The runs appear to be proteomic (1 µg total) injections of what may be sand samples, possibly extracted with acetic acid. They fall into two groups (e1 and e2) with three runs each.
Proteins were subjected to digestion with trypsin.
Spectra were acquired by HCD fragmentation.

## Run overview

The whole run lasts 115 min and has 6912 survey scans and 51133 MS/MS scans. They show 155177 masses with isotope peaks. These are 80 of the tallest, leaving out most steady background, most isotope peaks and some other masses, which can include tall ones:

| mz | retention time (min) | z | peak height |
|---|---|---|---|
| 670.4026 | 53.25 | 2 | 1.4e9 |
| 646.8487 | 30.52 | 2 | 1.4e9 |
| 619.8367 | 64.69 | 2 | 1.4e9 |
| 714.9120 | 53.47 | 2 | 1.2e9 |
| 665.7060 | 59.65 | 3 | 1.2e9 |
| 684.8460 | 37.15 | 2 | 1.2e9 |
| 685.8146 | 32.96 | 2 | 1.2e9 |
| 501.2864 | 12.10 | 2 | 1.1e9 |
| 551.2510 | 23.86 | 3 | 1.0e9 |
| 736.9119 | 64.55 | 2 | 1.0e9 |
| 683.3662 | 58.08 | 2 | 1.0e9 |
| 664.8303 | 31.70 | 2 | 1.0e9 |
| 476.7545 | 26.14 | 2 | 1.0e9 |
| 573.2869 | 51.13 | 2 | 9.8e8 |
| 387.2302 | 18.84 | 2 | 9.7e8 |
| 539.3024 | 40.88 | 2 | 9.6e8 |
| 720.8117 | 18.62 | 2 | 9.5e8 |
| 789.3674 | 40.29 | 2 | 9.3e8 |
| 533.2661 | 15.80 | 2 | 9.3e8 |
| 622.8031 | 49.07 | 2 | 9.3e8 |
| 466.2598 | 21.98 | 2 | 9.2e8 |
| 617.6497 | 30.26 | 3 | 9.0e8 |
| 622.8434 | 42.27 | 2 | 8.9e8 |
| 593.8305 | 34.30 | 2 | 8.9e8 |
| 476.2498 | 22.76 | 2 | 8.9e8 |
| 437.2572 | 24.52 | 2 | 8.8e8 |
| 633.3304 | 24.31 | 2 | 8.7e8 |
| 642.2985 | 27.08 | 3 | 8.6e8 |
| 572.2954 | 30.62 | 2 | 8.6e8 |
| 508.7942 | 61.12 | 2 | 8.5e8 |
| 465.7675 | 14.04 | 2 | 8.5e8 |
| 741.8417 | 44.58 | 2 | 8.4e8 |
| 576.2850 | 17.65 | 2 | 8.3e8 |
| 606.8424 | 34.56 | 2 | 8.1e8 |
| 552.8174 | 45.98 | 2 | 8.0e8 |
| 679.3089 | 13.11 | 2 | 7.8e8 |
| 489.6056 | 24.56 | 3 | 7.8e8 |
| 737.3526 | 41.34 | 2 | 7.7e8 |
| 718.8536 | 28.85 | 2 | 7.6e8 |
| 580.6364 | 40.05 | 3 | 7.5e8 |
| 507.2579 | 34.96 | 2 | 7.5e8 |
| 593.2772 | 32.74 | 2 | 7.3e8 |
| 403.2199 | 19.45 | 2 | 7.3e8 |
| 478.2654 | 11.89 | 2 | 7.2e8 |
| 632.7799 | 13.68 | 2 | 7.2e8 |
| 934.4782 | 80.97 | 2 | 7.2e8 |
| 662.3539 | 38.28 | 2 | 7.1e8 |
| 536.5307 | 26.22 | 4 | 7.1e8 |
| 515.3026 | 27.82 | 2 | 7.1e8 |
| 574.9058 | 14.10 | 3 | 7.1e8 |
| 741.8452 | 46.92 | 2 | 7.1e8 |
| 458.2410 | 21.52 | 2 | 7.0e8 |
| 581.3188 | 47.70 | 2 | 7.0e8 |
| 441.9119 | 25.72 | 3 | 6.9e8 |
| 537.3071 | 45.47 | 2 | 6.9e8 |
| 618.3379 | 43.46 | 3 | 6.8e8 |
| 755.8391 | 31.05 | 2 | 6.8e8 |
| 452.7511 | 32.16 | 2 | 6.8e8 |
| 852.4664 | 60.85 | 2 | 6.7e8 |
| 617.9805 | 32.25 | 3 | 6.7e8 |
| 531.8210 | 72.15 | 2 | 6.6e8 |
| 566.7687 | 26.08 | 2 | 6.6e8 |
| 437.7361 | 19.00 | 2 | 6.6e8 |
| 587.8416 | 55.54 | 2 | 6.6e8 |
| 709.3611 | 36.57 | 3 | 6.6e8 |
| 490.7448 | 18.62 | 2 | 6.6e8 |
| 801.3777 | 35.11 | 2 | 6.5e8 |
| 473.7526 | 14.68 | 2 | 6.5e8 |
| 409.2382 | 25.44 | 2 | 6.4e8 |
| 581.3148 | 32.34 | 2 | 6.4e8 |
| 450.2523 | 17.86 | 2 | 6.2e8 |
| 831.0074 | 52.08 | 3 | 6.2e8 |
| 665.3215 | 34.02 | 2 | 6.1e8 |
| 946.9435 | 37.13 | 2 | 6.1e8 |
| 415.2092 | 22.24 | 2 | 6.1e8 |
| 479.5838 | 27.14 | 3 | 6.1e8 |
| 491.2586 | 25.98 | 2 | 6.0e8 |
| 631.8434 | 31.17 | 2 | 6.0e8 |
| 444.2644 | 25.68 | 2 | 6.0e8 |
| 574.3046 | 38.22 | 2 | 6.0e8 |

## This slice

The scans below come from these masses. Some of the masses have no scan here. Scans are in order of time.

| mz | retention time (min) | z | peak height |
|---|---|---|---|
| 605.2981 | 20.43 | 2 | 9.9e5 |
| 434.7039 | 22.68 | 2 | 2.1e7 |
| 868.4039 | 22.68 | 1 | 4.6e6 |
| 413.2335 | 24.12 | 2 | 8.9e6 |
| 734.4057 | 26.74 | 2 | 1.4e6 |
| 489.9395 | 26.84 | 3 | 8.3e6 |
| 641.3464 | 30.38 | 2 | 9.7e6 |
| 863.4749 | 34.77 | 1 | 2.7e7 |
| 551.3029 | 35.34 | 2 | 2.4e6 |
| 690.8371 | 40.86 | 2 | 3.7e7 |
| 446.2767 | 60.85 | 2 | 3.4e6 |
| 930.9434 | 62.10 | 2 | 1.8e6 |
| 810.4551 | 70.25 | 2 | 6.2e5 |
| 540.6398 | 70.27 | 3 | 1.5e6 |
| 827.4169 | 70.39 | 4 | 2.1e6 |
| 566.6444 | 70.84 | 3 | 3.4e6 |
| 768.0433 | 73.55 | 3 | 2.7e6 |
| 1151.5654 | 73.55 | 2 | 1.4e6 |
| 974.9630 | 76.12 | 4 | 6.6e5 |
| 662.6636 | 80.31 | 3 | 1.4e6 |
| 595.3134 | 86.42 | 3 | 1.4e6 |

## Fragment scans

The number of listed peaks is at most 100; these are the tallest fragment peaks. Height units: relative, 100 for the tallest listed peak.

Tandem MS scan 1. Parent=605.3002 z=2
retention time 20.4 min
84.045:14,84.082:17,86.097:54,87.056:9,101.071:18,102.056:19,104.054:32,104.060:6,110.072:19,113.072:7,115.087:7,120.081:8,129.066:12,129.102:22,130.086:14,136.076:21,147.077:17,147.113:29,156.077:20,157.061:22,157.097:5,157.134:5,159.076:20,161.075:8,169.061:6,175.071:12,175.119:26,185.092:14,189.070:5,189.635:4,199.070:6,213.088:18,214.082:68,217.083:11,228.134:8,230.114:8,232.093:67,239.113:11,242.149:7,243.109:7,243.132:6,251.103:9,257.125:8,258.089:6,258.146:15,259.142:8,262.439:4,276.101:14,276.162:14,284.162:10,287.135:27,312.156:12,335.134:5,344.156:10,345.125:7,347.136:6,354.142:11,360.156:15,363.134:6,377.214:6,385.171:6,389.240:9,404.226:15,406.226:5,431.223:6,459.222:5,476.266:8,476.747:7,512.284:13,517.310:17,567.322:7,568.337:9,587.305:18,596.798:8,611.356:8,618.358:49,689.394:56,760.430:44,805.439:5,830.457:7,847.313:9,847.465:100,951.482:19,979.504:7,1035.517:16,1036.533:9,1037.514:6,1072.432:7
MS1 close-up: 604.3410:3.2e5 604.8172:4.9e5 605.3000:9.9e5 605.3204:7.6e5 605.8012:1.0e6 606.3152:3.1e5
Assignment: SSGMSAATLQTR
Estimated probability: 0.99
Fragment annotation: 175.119 = y1; 404.226 = y3; 517.310 = y4; 618.358 = y5; 689.394 = y6; 760.430 = y7; 847.465 = y8; 1035.517 = y10; 175.071 = b2; 232.093 = b3; 363.134 = b4; 259.142 = y2-NH3; 157.061 = b2-H2O; 214.082 = b3-H2O; 345.125 = b4-H2O; 147.077 = a2; 159.076 = int(SA); 161.075 = int(GM-CO); 189.070 = int(GM); 230.114 = int(QT); 242.149 = int(LQ); 258.089 = int(SGM-H2O); 276.101 = int(SGM); 347.136 = int(GMSA); 84.045 = imm. Q-NH3; 86.097 = imm. L/I; 101.071 = imm. Q; 104.054 = imm. M

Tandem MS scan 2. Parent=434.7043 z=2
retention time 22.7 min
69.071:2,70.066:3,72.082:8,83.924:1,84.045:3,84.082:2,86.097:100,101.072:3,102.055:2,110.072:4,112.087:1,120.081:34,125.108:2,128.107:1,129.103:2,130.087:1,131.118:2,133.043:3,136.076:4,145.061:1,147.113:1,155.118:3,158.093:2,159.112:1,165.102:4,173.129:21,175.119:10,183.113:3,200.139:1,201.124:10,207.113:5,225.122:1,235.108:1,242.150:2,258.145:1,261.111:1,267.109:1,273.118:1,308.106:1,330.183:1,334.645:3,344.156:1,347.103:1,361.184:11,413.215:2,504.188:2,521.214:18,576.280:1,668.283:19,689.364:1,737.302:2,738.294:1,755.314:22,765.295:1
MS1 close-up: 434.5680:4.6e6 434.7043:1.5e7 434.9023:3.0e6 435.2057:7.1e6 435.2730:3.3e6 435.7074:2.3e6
Assignment: LSFC[Carbamidomethyl]GER
Estimated probability: 0.99
Fragment annotation: 175.119 = y1; 361.184 = y3; 521.214 = y4; 261.111 = y4(2+); 668.283 = y5; 334.645 = y5(2+); 755.314 = y6; 201.124 = b2; 158.093 = y1-NH3; 344.156 = y3-NH3; 504.188 = y4-NH3; 737.302 = y6-H2O; 738.294 = y6-NH3; 183.113 = b2-H2O; 330.183 = b3-H2O; 173.129 = a2; 207.113 = int(SF-CO); 235.108 = int(SF); 308.106 = int(FC[Carbamidomethyl]); 347.103 = int(C[Carbamidomethyl]GE); 84.045 = imm. E-H2O; 86.097 = imm. L/I; 102.055 = imm. E; 112.087 = imm. R-NH3; 120.081 = imm. F; 133.043 = imm. C(cam)

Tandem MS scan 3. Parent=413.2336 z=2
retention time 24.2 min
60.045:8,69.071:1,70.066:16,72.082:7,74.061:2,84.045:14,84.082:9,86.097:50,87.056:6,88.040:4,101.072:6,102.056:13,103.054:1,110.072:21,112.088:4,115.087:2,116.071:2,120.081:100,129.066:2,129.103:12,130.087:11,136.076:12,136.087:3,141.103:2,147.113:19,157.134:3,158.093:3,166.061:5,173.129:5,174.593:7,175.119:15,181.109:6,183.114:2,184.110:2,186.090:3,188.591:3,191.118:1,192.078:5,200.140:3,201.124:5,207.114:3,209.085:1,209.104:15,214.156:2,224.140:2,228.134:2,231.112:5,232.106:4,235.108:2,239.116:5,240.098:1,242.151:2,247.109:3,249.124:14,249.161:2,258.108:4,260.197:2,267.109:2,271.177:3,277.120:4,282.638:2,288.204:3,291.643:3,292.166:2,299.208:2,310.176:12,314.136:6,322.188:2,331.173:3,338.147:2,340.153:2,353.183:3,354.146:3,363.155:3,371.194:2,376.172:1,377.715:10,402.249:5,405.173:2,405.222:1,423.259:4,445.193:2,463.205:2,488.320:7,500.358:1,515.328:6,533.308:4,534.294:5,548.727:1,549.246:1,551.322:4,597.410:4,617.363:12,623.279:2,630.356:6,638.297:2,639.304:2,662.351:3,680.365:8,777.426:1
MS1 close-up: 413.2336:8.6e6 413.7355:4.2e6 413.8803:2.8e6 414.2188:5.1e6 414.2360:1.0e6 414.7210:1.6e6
Assignment: AHELSLR
Estimated probability: 0.45
Fragment annotation: 175.119 = y1; 288.204 = y2; 488.320 = y4; 617.363 = y5; 377.715 = y6(2+); 209.104 = b2; 338.147 = b3; 158.093 = y1-NH3; 271.177 = y2-NH3; 181.109 = a2; 60.045 = imm. S; 84.045 = imm. E-H2O; 86.097 = imm. L/I; 102.056 = imm. E; 110.072 = imm. H; 112.088 = imm. R-NH3

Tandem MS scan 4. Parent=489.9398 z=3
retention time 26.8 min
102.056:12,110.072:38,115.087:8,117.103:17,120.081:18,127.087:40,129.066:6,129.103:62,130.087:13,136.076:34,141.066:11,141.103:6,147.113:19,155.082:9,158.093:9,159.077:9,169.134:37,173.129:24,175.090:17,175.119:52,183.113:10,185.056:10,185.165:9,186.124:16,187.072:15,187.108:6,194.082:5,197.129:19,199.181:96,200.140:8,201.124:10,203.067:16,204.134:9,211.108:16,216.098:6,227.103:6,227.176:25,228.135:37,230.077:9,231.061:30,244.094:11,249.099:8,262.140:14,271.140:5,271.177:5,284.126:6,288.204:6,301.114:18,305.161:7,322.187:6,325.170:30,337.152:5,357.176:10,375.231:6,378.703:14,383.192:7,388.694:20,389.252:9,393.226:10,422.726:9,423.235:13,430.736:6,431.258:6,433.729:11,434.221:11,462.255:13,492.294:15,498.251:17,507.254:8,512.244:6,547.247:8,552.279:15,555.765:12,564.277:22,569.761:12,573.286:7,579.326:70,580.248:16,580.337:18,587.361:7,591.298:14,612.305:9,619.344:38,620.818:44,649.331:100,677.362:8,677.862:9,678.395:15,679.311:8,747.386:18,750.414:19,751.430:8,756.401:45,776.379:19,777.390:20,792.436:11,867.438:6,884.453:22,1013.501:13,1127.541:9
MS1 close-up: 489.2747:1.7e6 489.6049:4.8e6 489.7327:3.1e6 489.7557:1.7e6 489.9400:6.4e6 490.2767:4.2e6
Assignment: IKPVEGPGVESLDK
Estimated probability: 0.90
Fragment annotation: 147.113 = y1; 262.140 = y2; 462.255 = y4; 591.298 = y5; 747.386 = y7; 422.726 = y8(2+); 677.862 = y13(2+); 129.103 = y1-H2O; 130.087 = y1-NH3; 573.286 = y5-H2O; 102.056 = imm. E
Looks chimeric with: IILNEQHETTIR, 3+, precursor 489.60. Ions: 175.119 = y1; 227.176 = b2; 288.204 = y2; 389.252 = y3; 619.344 = y5; 756.401 = y6; 884.453 = y7; 1013.501 = y8; 1127.541 = y9

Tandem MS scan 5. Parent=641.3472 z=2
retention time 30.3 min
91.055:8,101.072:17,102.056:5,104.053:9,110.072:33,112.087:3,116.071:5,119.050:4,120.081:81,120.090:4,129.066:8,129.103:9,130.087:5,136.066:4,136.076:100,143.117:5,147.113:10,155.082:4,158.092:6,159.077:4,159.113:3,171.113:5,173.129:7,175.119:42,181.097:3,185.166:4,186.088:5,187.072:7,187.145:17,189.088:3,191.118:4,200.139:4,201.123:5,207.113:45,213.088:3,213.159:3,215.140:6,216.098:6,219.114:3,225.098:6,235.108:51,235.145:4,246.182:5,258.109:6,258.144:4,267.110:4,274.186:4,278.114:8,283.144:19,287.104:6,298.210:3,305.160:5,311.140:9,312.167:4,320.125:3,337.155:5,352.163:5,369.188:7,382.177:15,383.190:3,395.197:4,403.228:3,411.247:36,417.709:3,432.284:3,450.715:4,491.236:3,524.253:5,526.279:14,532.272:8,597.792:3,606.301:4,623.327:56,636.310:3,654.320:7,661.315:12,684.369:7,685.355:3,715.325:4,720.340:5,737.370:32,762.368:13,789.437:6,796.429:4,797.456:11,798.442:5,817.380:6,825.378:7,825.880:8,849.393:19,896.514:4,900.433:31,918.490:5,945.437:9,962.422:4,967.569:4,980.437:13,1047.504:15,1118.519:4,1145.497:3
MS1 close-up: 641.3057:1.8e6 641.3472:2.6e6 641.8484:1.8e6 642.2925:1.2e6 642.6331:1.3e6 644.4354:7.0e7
Assignment: GAGEAVIHDVSVK
Estimated probability: 0.70
Fragment annotation: 147.113 = y1; 246.182 = y2; 432.284 = y4; 684.369 = y6; 797.456 = y7; 896.514 = y8; 967.569 = y9; 129.066 = b2; 186.088 = b3; 129.103 = y1-H2O; 130.087 = y1-NH3; 101.072 = a2; 158.092 = a3; 102.056 = imm. E; 110.072 = imm. H

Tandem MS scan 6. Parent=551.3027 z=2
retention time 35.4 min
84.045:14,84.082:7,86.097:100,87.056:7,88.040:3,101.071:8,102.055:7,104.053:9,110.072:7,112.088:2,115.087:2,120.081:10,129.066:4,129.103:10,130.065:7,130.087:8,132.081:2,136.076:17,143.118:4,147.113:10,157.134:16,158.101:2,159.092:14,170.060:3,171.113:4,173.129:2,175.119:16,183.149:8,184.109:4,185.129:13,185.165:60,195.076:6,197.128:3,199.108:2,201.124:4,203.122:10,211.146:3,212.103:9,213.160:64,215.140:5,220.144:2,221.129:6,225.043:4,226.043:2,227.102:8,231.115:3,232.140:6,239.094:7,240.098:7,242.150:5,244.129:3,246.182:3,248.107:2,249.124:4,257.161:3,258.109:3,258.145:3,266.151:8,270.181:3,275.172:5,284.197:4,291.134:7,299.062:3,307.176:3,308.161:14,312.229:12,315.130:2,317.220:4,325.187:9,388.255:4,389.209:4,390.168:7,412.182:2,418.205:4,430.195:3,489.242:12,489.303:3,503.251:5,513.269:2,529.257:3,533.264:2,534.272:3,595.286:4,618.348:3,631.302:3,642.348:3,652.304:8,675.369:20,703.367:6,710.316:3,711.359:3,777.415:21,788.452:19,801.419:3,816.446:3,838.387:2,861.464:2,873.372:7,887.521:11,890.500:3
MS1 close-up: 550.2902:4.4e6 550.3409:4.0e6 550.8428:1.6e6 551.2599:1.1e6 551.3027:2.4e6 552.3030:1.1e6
Assignment: NPLPEYLQK
Estimated probability: 0.98
Fragment annotation: 147.113 = y1; 275.172 = y2; 388.255 = y3; 777.415 = y6; 389.209 = y6(2+); 890.500 = y7; 212.103 = b2; 325.187 = b3; 129.103 = y1-H2O; 130.087 = y1-NH3; 257.161 = y2-H2O; 258.145 = y2-NH3; 195.076 = b2-NH3; 307.176 = b3-H2O; 308.161 = b3-NH3; 87.056 = a1; 184.109 = a2; 390.168 = int(PEY); 503.251 = int(LPEY); 84.045 = imm. E-H2O; 84.082 = imm. K-NH3; 86.097 = imm. L/I; 101.071 = imm. Q; 102.055 = imm. E; 136.076 = imm. Y
Looks chimeric with: VLVLGETAAVK, 2+, precursor 550.34. Ions: 213.160 = b2; 246.182 = y2; 312.229 = b3; 317.220 = y3; 489.303 = y5; 618.348 = y6; 675.369 = y7; 788.452 = y8; 887.521 = y9

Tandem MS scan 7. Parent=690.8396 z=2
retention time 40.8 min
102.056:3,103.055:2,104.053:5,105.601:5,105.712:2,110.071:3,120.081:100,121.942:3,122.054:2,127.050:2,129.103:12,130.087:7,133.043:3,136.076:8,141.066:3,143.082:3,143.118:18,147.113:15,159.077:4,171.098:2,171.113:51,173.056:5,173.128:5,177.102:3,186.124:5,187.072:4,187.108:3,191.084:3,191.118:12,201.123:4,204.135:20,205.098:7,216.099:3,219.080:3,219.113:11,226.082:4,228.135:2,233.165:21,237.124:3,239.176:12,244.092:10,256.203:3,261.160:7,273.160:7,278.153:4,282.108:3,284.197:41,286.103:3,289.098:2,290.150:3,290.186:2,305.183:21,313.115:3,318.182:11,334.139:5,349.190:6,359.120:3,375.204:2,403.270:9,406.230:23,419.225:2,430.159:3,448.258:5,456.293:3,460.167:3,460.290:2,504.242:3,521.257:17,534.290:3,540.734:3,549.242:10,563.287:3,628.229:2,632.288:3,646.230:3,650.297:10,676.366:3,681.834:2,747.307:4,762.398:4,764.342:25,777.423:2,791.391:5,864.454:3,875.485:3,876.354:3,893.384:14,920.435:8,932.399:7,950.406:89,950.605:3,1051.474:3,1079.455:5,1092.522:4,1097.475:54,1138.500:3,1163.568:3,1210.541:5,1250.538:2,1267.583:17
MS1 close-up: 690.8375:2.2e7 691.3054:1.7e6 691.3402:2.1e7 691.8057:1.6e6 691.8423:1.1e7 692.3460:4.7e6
Assignment: IGLFGENEDTTGK
Estimated probability: 0.99
Fragment annotation: 147.113 = y1; 204.135 = y2; 305.183 = y3; 406.230 = y4; 521.257 = y5; 650.297 = y6; 764.342 = y7; 893.384 = y8; 950.406 = y9; 1097.475 = y10; 549.242 = y10(2+); 1267.583 = y12; 171.113 = b2; 284.197 = b3; 129.103 = y1-H2O; 130.087 = y1-NH3; 186.124 = y2-H2O; 187.108 = y2-NH3; 632.288 = y6-H2O; 876.354 = y8-NH3; 932.399 = y9-H2O; 1079.455 = y10-H2O; 143.118 = a2; 256.203 = a3; 681.834 = parent-H2O(2+); 141.066 = int(TG-H2O); 159.077 = int(TG); 177.102 = int(FG-CO); 187.072 = int(GE); 205.098 = int(FG); 216.099 = int(EN-CO); 226.082 = int(EN-H2O); 233.165 = int(LF-CO); 244.092 = int(EN); 261.160 = int(LF); 318.182 = int(GLF); 334.139 = int(FGE); 359.120 = int(NED); 375.204 = int(GLFG); 430.159 = int(GENE); 460.167 = int(NEDT); 102.056 = imm. E; 120.081 = imm. F
Looks chimeric with: FAAGC[Carbamidomethyl]LDINSSVK, 2+, precursor 691.34. Ions: 219.113 = b2; 290.150 = b3; 534.290 = y5; 762.398 = y7; 875.485 = y8; 1163.568 = y11

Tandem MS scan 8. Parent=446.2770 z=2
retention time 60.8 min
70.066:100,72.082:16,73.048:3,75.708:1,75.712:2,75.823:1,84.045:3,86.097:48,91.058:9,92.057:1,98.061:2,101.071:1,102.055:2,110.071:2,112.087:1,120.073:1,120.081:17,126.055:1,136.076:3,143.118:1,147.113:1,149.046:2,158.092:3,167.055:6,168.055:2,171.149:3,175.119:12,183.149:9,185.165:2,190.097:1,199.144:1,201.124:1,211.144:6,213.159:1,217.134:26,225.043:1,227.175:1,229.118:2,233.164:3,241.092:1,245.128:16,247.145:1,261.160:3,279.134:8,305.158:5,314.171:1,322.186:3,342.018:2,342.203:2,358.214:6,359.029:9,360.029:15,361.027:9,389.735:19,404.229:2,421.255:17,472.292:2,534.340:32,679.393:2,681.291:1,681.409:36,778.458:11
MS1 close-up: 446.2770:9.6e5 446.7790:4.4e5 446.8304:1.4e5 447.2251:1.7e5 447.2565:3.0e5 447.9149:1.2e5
Assignment: LPFIVFR
Estimated probability: 0.99
Fragment annotation: 175.119 = y1; 322.186 = y2; 421.255 = y3; 534.340 = y4; 681.409 = y5; 778.458 = y6; 389.735 = y6(2+); 211.144 = b2; 358.214 = b3; 158.092 = y1-NH3; 305.158 = y2-NH3; 404.229 = y3-NH3; 183.149 = a2; 185.165 = int(IV-CO); 213.159 = int(IV); 217.134 = int(PF-CO); 233.164 = int(FI-CO); 245.128 = int(PF); 247.145 = int(VF); 261.160 = int(FI); 70.066 = imm. P; 72.082 = imm. V; 86.097 = imm. L/I; 112.087 = imm. R-NH3; 120.081 = imm. F

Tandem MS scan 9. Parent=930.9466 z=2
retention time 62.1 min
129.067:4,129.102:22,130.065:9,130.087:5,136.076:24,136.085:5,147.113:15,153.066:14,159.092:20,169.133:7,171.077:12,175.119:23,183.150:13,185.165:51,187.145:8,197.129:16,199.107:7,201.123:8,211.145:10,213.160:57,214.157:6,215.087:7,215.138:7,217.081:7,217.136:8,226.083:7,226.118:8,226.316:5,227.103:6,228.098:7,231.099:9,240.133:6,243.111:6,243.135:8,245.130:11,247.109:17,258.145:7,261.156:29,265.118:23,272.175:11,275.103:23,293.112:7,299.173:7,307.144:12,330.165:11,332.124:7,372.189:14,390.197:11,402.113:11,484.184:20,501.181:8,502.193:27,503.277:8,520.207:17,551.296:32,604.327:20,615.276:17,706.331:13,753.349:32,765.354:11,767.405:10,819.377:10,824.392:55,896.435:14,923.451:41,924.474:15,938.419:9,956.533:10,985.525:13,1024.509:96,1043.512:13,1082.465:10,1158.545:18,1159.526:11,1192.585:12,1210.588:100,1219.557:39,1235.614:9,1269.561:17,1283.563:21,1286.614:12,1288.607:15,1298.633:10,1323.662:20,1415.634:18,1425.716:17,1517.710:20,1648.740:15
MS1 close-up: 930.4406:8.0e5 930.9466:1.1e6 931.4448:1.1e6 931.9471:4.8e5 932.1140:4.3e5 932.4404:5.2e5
Assignment: EYGSTLWTVASDYNVR
Estimated probability: 0.99
Fragment annotation: 175.119 = y1; 551.296 = y4; 753.349 = y6; 824.392 = y7; 923.451 = y8; 1024.509 = y9; 1210.588 = y10; 1323.662 = y11; 293.112 = b2; 938.419 = b8; 1192.585 = y10-H2O; 275.103 = b2-H2O; 332.124 = b3-H2O; 520.207 = b5-H2O; 819.377 = b7-H2O; 265.118 = a2; 240.133 = int(VAS-H2O); 258.145 = int(VAS); 136.076 = imm. Y; 159.092 = imm. W

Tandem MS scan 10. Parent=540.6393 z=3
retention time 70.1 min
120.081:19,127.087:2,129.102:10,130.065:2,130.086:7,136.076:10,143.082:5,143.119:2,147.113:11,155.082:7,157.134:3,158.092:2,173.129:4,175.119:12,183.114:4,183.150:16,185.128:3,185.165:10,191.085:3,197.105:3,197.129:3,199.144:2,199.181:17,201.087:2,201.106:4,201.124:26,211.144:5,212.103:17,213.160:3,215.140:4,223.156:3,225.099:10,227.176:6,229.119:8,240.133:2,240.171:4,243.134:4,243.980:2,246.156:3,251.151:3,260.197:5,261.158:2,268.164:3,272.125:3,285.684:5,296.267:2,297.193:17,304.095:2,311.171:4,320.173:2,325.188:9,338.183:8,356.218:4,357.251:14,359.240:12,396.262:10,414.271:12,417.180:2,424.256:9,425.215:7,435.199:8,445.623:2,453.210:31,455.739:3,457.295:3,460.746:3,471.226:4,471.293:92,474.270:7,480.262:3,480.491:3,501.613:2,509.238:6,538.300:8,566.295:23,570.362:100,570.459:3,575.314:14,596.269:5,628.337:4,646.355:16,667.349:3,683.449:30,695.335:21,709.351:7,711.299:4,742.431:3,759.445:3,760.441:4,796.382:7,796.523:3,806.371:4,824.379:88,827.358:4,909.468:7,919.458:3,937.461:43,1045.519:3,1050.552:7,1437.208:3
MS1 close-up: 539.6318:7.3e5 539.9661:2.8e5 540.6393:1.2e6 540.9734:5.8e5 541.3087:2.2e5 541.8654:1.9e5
Assignment: DLSHIEEIIVGGPIK
Estimated probability: 0.99
Fragment annotation: 147.113 = y1; 260.197 = y2; 357.251 = y3; 414.271 = y4; 471.293 = y5; 570.362 = y6; 285.684 = y6(2+); 683.449 = y7; 796.523 = y8; 229.119 = b2; 453.210 = b4; 566.295 = b5; 695.335 = b6; 824.379 = b7; 937.461 = b8; 1050.552 = b9; 575.314 = b10(2+); 129.102 = y1-H2O; 130.086 = y1-NH3; 396.262 = y4-H2O; 435.199 = b4-H2O; 806.371 = b7-H2O; 919.458 = b8-H2O; 201.124 = a2; 425.215 = a4; 538.300 = a5; 796.382 = a7; 909.468 = a8; 127.087 = int(GP-CO); 155.082 = int(GP); 183.150 = int(PI-CO); 185.165 = int(IV-CO); 197.105 = int(SH-CO); 211.144 = int(PI); 212.103 = int(GGP); 213.160 = int(IV); 215.140 = int(IE-CO); 223.156 = int(HI-CO); 225.099 = int(SH); 243.134 = int(IE); 251.151 = int(HI); 268.164 = int(GPI); 311.171 = int(VGGP); 320.173 = int(LSH-H2O); 325.188 = int(GGPI); 338.183 = int(LSH); 509.238 = int(HIEE)
Looks chimeric with: LLEVVDGMLATDIAR, 3+, precursor 539.30. Ions: 175.119 = y1; 227.176 = b2; 246.156 = y2; 356.218 = b3; 359.240 = y3; 474.270 = y4; 646.355 = y6

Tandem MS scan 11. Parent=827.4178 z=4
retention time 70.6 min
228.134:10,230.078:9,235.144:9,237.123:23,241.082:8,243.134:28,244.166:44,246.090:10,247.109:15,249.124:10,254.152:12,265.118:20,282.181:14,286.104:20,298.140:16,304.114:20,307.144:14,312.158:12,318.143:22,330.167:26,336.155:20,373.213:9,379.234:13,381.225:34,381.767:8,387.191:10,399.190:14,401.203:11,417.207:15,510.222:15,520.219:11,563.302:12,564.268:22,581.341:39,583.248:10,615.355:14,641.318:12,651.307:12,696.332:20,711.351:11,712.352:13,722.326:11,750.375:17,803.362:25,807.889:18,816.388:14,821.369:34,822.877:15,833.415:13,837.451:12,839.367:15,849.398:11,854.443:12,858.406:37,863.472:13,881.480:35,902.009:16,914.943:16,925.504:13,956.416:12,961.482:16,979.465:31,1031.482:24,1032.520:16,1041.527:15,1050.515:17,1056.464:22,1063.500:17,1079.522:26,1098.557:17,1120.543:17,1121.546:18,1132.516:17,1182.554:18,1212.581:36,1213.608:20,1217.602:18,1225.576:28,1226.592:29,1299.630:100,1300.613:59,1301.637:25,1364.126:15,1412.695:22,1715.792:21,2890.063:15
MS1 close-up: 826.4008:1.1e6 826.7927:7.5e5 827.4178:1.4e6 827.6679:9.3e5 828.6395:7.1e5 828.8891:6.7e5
Assignment: YTALDSTSPLVSIELTDSISDDTSNVSLHPK at M+1
Estimated probability: 0.99
Fragment annotation: 244.166 = y2; 381.225 = y3; 581.341 = y5; 881.480 = y8; 1212.581 = y11; 1299.630 = y12; 1412.695 = y13; 750.375 = y14(2+); 807.889 = y15(2+); 1715.792 = y16; 858.406 = y16(2+); 914.943 = y17(2+); 979.465 = y18(2+); 1079.522 = y20(2+); 265.118 = b2; 336.155 = b3; 564.268 = b5; 651.307 = b6; 839.367 = b8; 863.472 = y8-H2O; 641.318 = y12-H2O(2+); 849.398 = y16-H2O(2+); 1120.543 = y21-NH3(2+); 247.109 = b2-H2O; 318.143 = b3-H2O; 821.369 = b8-H2O; 1217.602 = b12-H2O; 237.123 = a2; 243.134 = int(IE); 286.104 = int(DST-H2O); 304.114 = int(DST); 330.167 = int(SIE); 401.203 = int(TALD)

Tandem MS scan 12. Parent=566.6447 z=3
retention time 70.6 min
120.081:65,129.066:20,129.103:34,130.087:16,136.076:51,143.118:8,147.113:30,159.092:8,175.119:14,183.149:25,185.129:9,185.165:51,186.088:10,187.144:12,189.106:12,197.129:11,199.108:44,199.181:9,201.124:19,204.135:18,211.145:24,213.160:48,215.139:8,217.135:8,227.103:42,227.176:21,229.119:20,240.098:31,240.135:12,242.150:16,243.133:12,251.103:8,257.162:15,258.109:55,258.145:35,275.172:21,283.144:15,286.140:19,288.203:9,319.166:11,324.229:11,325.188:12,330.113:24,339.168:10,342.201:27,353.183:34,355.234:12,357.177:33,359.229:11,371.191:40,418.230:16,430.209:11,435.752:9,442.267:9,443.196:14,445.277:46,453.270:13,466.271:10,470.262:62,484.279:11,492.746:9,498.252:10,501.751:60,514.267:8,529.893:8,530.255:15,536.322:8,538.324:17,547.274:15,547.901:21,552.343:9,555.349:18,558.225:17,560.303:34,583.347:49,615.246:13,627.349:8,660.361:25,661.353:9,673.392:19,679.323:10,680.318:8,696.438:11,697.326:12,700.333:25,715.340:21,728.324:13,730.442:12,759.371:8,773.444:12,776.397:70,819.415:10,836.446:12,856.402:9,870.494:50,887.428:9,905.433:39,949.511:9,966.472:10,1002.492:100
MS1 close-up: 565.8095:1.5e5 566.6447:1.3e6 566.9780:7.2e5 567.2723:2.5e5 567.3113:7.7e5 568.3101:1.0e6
Assignment: LVEQLLPECLDGLQK
Estimated probability: 0.99
Fragment annotation: 147.113 = y1; 275.172 = y2; 445.277 = y4; 560.303 = y5; 673.392 = y6; 776.397 = y7; 905.433 = y8; 1002.492 = y9; 501.751 = y9(2+); 213.160 = b2; 342.201 = b3; 470.262 = b4; 583.347 = b5; 129.103 = y1-H2O; 130.087 = y1-NH3; 257.162 = y2-H2O; 258.145 = y2-NH3; 759.371 = y7-NH3; 887.428 = y8-H2O; 492.746 = y9-H2O(2+); 185.165 = a2; 442.267 = a4; 555.349 = a5; 286.140 = int(LDG); 324.229 = int(LLP); 330.113 = int(PEC); 339.168 = int(VEQ-H2O); 353.183 = int(EQL-H2O); 355.234 = int(QLL); 357.177 = int(VEQ); 371.191 = int(EQL); 443.196 = int(LPEC); 453.270 = int(LLPE); 484.279 = int(EQLL); 558.225 = int(PECLD); 615.246 = int(PECLDG)

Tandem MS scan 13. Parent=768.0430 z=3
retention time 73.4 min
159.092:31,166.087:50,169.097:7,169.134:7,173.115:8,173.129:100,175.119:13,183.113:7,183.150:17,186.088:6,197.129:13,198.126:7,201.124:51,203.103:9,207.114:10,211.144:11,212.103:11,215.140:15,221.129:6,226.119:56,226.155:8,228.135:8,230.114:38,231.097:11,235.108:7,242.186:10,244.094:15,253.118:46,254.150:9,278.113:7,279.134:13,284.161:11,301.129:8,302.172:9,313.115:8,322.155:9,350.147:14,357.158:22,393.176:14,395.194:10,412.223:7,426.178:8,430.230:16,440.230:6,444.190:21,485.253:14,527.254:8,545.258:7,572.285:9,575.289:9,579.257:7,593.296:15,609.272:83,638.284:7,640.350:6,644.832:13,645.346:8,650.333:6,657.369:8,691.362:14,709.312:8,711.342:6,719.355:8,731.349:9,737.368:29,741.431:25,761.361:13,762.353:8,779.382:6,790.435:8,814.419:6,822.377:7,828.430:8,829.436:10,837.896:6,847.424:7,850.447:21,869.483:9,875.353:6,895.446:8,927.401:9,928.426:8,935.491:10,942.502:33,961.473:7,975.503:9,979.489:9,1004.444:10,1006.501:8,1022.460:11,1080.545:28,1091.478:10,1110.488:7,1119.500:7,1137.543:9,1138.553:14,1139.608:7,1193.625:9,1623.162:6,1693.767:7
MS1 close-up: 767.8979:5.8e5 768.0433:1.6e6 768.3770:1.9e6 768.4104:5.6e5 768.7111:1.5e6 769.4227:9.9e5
Assignment: TVTQYWNESLTELKPQMSF
Estimated probability: 0.99
Fragment annotation: 166.087 = y1; 253.118 = y2; 609.272 = y5; 737.368 = y6; 850.447 = y7; 979.489 = y8; 1080.545 = y9; 1193.625 = y10; 201.124 = b2; 302.172 = b3; 430.230 = b4; 593.296 = b5; 779.382 = b6; 1022.460 = b8; 847.424 = b14(2+); 235.108 = y2-H2O; 719.355 = y6-H2O; 961.473 = y8-H2O; 928.426 = y15-NH3(2+); 183.113 = b2-H2O; 284.161 = b3-H2O; 412.223 = b4-H2O; 575.289 = b5-H2O; 761.361 = b6-H2O; 1004.444 = b8-H2O; 1091.478 = b9-H2O; 173.129 = a2; 197.129 = int(LT-H2O); 198.126 = int(PQ-CO); 203.103 = int(TE-CO); 212.103 = int(TQ-H2O); 215.140 = int(LT); 226.119 = int(PQ); 226.155 = int(KP); 230.114 = int(TQ); 231.097 = int(TE); 242.186 = int(LK); 244.094 = int(NE); 301.129 = int(WN); 357.158 = int(PQM); 393.176 = int(TQY); 444.190 = int(PQMS); 485.253 = int(KPQM); 579.257 = int(TQYW); 159.092 = imm. W

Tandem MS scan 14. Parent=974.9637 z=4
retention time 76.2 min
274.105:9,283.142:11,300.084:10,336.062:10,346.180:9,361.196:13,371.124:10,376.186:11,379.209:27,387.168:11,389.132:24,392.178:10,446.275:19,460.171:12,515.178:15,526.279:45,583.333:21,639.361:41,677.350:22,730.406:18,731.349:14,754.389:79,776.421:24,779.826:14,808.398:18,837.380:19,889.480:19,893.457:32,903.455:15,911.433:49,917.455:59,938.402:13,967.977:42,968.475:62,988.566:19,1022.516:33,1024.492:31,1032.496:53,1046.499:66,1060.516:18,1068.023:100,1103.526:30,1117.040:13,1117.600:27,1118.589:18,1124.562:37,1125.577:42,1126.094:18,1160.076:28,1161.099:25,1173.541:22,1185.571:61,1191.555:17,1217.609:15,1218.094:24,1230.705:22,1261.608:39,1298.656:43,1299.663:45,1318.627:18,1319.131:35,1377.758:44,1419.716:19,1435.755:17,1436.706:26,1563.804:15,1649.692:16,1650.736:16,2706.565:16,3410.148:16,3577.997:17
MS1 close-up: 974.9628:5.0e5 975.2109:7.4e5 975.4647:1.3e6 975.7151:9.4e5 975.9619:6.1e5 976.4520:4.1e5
Assignment: HQIFLDYEGSADSDALAELNSNAHLYEYFHSLAR
Estimated probability: 0.99
Fragment annotation: 446.275 = y4; 583.333 = y5; 730.406 = y6; 893.457 = y7; 1022.516 = y8; 1185.571 = y9; 1298.656 = y10; 911.433 = y15(2+); 967.977 = y16(2+); 1032.496 = y17(2+); 1068.023 = y18(2+); 1124.562 = y19(2+); 1160.076 = y20(2+); 1217.609 = y21(2+); 1318.627 = y23(2+); 1173.541 = y31(3+); 379.209 = b3; 526.279 = b4; 639.361 = b5; 754.389 = b6; 917.455 = b7; 1046.499 = b8; 1103.526 = b9; 1261.608 = b11; 1649.692 = b15; 361.196 = b3-H2O; 274.105 = int(EGS); 376.186 = int(FLD); 389.132 = int(ADSD); 968.475 = y16(2+) 13C; 1299.663 = y10 13C; 1319.131 = y23(2+) 13C

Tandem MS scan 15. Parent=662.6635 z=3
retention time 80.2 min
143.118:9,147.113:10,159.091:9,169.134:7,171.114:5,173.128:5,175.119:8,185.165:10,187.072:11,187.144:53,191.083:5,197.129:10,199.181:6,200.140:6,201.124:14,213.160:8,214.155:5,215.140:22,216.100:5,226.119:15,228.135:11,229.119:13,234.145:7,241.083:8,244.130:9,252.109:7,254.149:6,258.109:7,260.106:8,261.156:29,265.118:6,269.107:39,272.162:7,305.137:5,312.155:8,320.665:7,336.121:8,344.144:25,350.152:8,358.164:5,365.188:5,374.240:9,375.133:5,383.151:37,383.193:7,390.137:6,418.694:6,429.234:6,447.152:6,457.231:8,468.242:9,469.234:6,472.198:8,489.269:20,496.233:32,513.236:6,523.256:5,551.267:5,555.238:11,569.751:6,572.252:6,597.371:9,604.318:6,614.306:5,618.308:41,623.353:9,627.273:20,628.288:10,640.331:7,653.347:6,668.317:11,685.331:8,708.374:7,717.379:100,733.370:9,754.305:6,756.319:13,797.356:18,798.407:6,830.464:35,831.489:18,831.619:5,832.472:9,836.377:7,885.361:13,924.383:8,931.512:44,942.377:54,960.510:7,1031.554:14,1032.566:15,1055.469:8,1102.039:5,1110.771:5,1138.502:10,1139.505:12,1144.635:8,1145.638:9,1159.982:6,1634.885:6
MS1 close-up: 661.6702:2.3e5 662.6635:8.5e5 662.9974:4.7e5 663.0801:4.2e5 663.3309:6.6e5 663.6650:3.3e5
Assignment: MHNIMEEGITIVEDLNK
Estimated probability: 0.99
Fragment annotation: 147.113 = y1; 261.156 = y2; 374.240 = y3; 489.269 = y4; 618.308 = y5; 717.379 = y6; 830.464 = y7; 931.512 = y8; 269.107 = b2; 383.151 = b3; 496.233 = b4; 627.273 = b5; 756.319 = b6; 885.361 = b7; 942.377 = b8; 1055.469 = b9; 244.130 = y2-NH3; 305.137 = b5-H2O(2+); 1138.502 = b10-H2O; 569.751 = b10-H2O(2+); 468.242 = a4; 143.118 = int(GI-CO); 171.114 = int(GI); 185.165 = int(IV-CO); 187.072 = int(EG); 187.144 = int(IT-CO); 197.129 = int(IT-H2O); 200.140 = int(NI-CO); 201.124 = int(VE-CO); 213.160 = int(IV); 215.140 = int(IT); 228.135 = int(NI); 229.119 = int(VE); 252.109 = int(HN); 254.149 = int(GIT-H2O); 272.162 = int(GIT); 344.144 = int(VED); 358.164 = int(EDL); 390.137 = int(MEE); 447.152 = int(MEEG); 457.231 = int(IVED); 1139.505 = b10-H2O 13C

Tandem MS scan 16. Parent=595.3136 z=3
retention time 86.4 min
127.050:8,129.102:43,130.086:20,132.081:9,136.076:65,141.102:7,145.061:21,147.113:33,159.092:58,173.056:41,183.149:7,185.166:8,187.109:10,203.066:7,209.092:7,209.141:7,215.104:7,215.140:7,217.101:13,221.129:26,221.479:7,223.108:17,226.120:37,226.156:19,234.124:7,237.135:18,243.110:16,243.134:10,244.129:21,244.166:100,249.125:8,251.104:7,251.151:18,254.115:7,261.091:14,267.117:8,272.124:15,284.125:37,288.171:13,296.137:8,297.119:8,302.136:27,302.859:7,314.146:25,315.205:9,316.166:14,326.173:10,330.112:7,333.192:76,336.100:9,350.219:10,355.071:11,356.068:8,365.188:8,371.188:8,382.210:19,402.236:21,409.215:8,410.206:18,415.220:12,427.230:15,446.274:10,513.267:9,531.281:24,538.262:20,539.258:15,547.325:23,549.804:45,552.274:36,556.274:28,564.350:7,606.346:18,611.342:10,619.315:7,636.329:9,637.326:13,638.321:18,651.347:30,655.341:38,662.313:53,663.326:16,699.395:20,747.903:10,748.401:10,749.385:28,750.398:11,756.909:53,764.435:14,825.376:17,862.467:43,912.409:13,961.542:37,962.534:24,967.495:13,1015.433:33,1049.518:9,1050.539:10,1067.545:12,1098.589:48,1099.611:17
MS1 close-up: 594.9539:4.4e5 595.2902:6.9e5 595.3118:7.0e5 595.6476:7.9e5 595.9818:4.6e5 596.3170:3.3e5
Assignment: DGVDSVIHVLSDTIWK
Estimated probability: 0.99
Fragment annotation: 147.113 = y1; 333.192 = y2; 446.274 = y3; 547.325 = y4; 749.385 = y6; 862.467 = y7; 961.542 = y8; 1098.589 = y9; 549.804 = y9(2+); 606.346 = y10(2+); 699.395 = y12(2+); 756.909 = y13(2+); 173.056 = b2; 272.124 = b3; 619.315 = b12(2+); 129.102 = y1-H2O; 130.086 = y1-NH3; 316.166 = y2-NH3; 747.903 = y13-H2O(2+); 748.401 = y13-NH3(2+); 254.115 = b3-H2O; 145.061 = a2; 244.129 = a3; 284.125 = int(VDS-H2O); 302.136 = int(VDS); 350.219 = int(VIH); 415.220 = int(DSVI); 159.092 = imm. W

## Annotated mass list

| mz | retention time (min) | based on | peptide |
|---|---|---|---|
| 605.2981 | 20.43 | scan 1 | SSGMSAATLQTR |
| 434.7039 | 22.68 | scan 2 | LSFC[Carbamidomethyl]GER |
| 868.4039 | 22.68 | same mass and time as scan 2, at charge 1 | LSFC[Carbamidomethyl]GER |
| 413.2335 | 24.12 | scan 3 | AHELSLR (only a guess) |
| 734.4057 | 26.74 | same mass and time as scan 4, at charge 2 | IKPVEGPGVESLDK |
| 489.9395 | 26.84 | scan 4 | IKPVEGPGVESLDK |
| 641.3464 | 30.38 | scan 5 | GAGEAVIHDVSVK (uncertain) |
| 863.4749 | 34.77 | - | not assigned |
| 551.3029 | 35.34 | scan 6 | NPLPEYLQK |
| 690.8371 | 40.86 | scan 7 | IGLFGENEDTTGK |
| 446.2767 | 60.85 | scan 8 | LPFIVFR |
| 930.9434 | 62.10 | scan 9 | EYGSTLWTVASDYNVR |
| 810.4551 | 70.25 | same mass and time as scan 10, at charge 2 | DLSHIEEIIVGGPIK |
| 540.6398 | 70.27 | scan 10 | DLSHIEEIIVGGPIK |
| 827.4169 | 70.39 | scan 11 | YTALDSTSPLVSIELTDSISDDTSNVSLHPK at M+1 |
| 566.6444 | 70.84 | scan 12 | LVEQLLPECLDGLQK |
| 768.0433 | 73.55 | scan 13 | TVTQYWNESLTELKPQMSF |
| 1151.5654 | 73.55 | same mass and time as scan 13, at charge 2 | TVTQYWNESLTELKPQMSF |
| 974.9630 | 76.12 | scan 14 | HQIFLDYEGSADSDALAELNSNAHLYEYFHSLAR |
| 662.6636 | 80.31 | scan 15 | MHNIMEEGITIVEDLNK |
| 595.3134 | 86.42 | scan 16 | DGVDSVIHVLSDTIWK |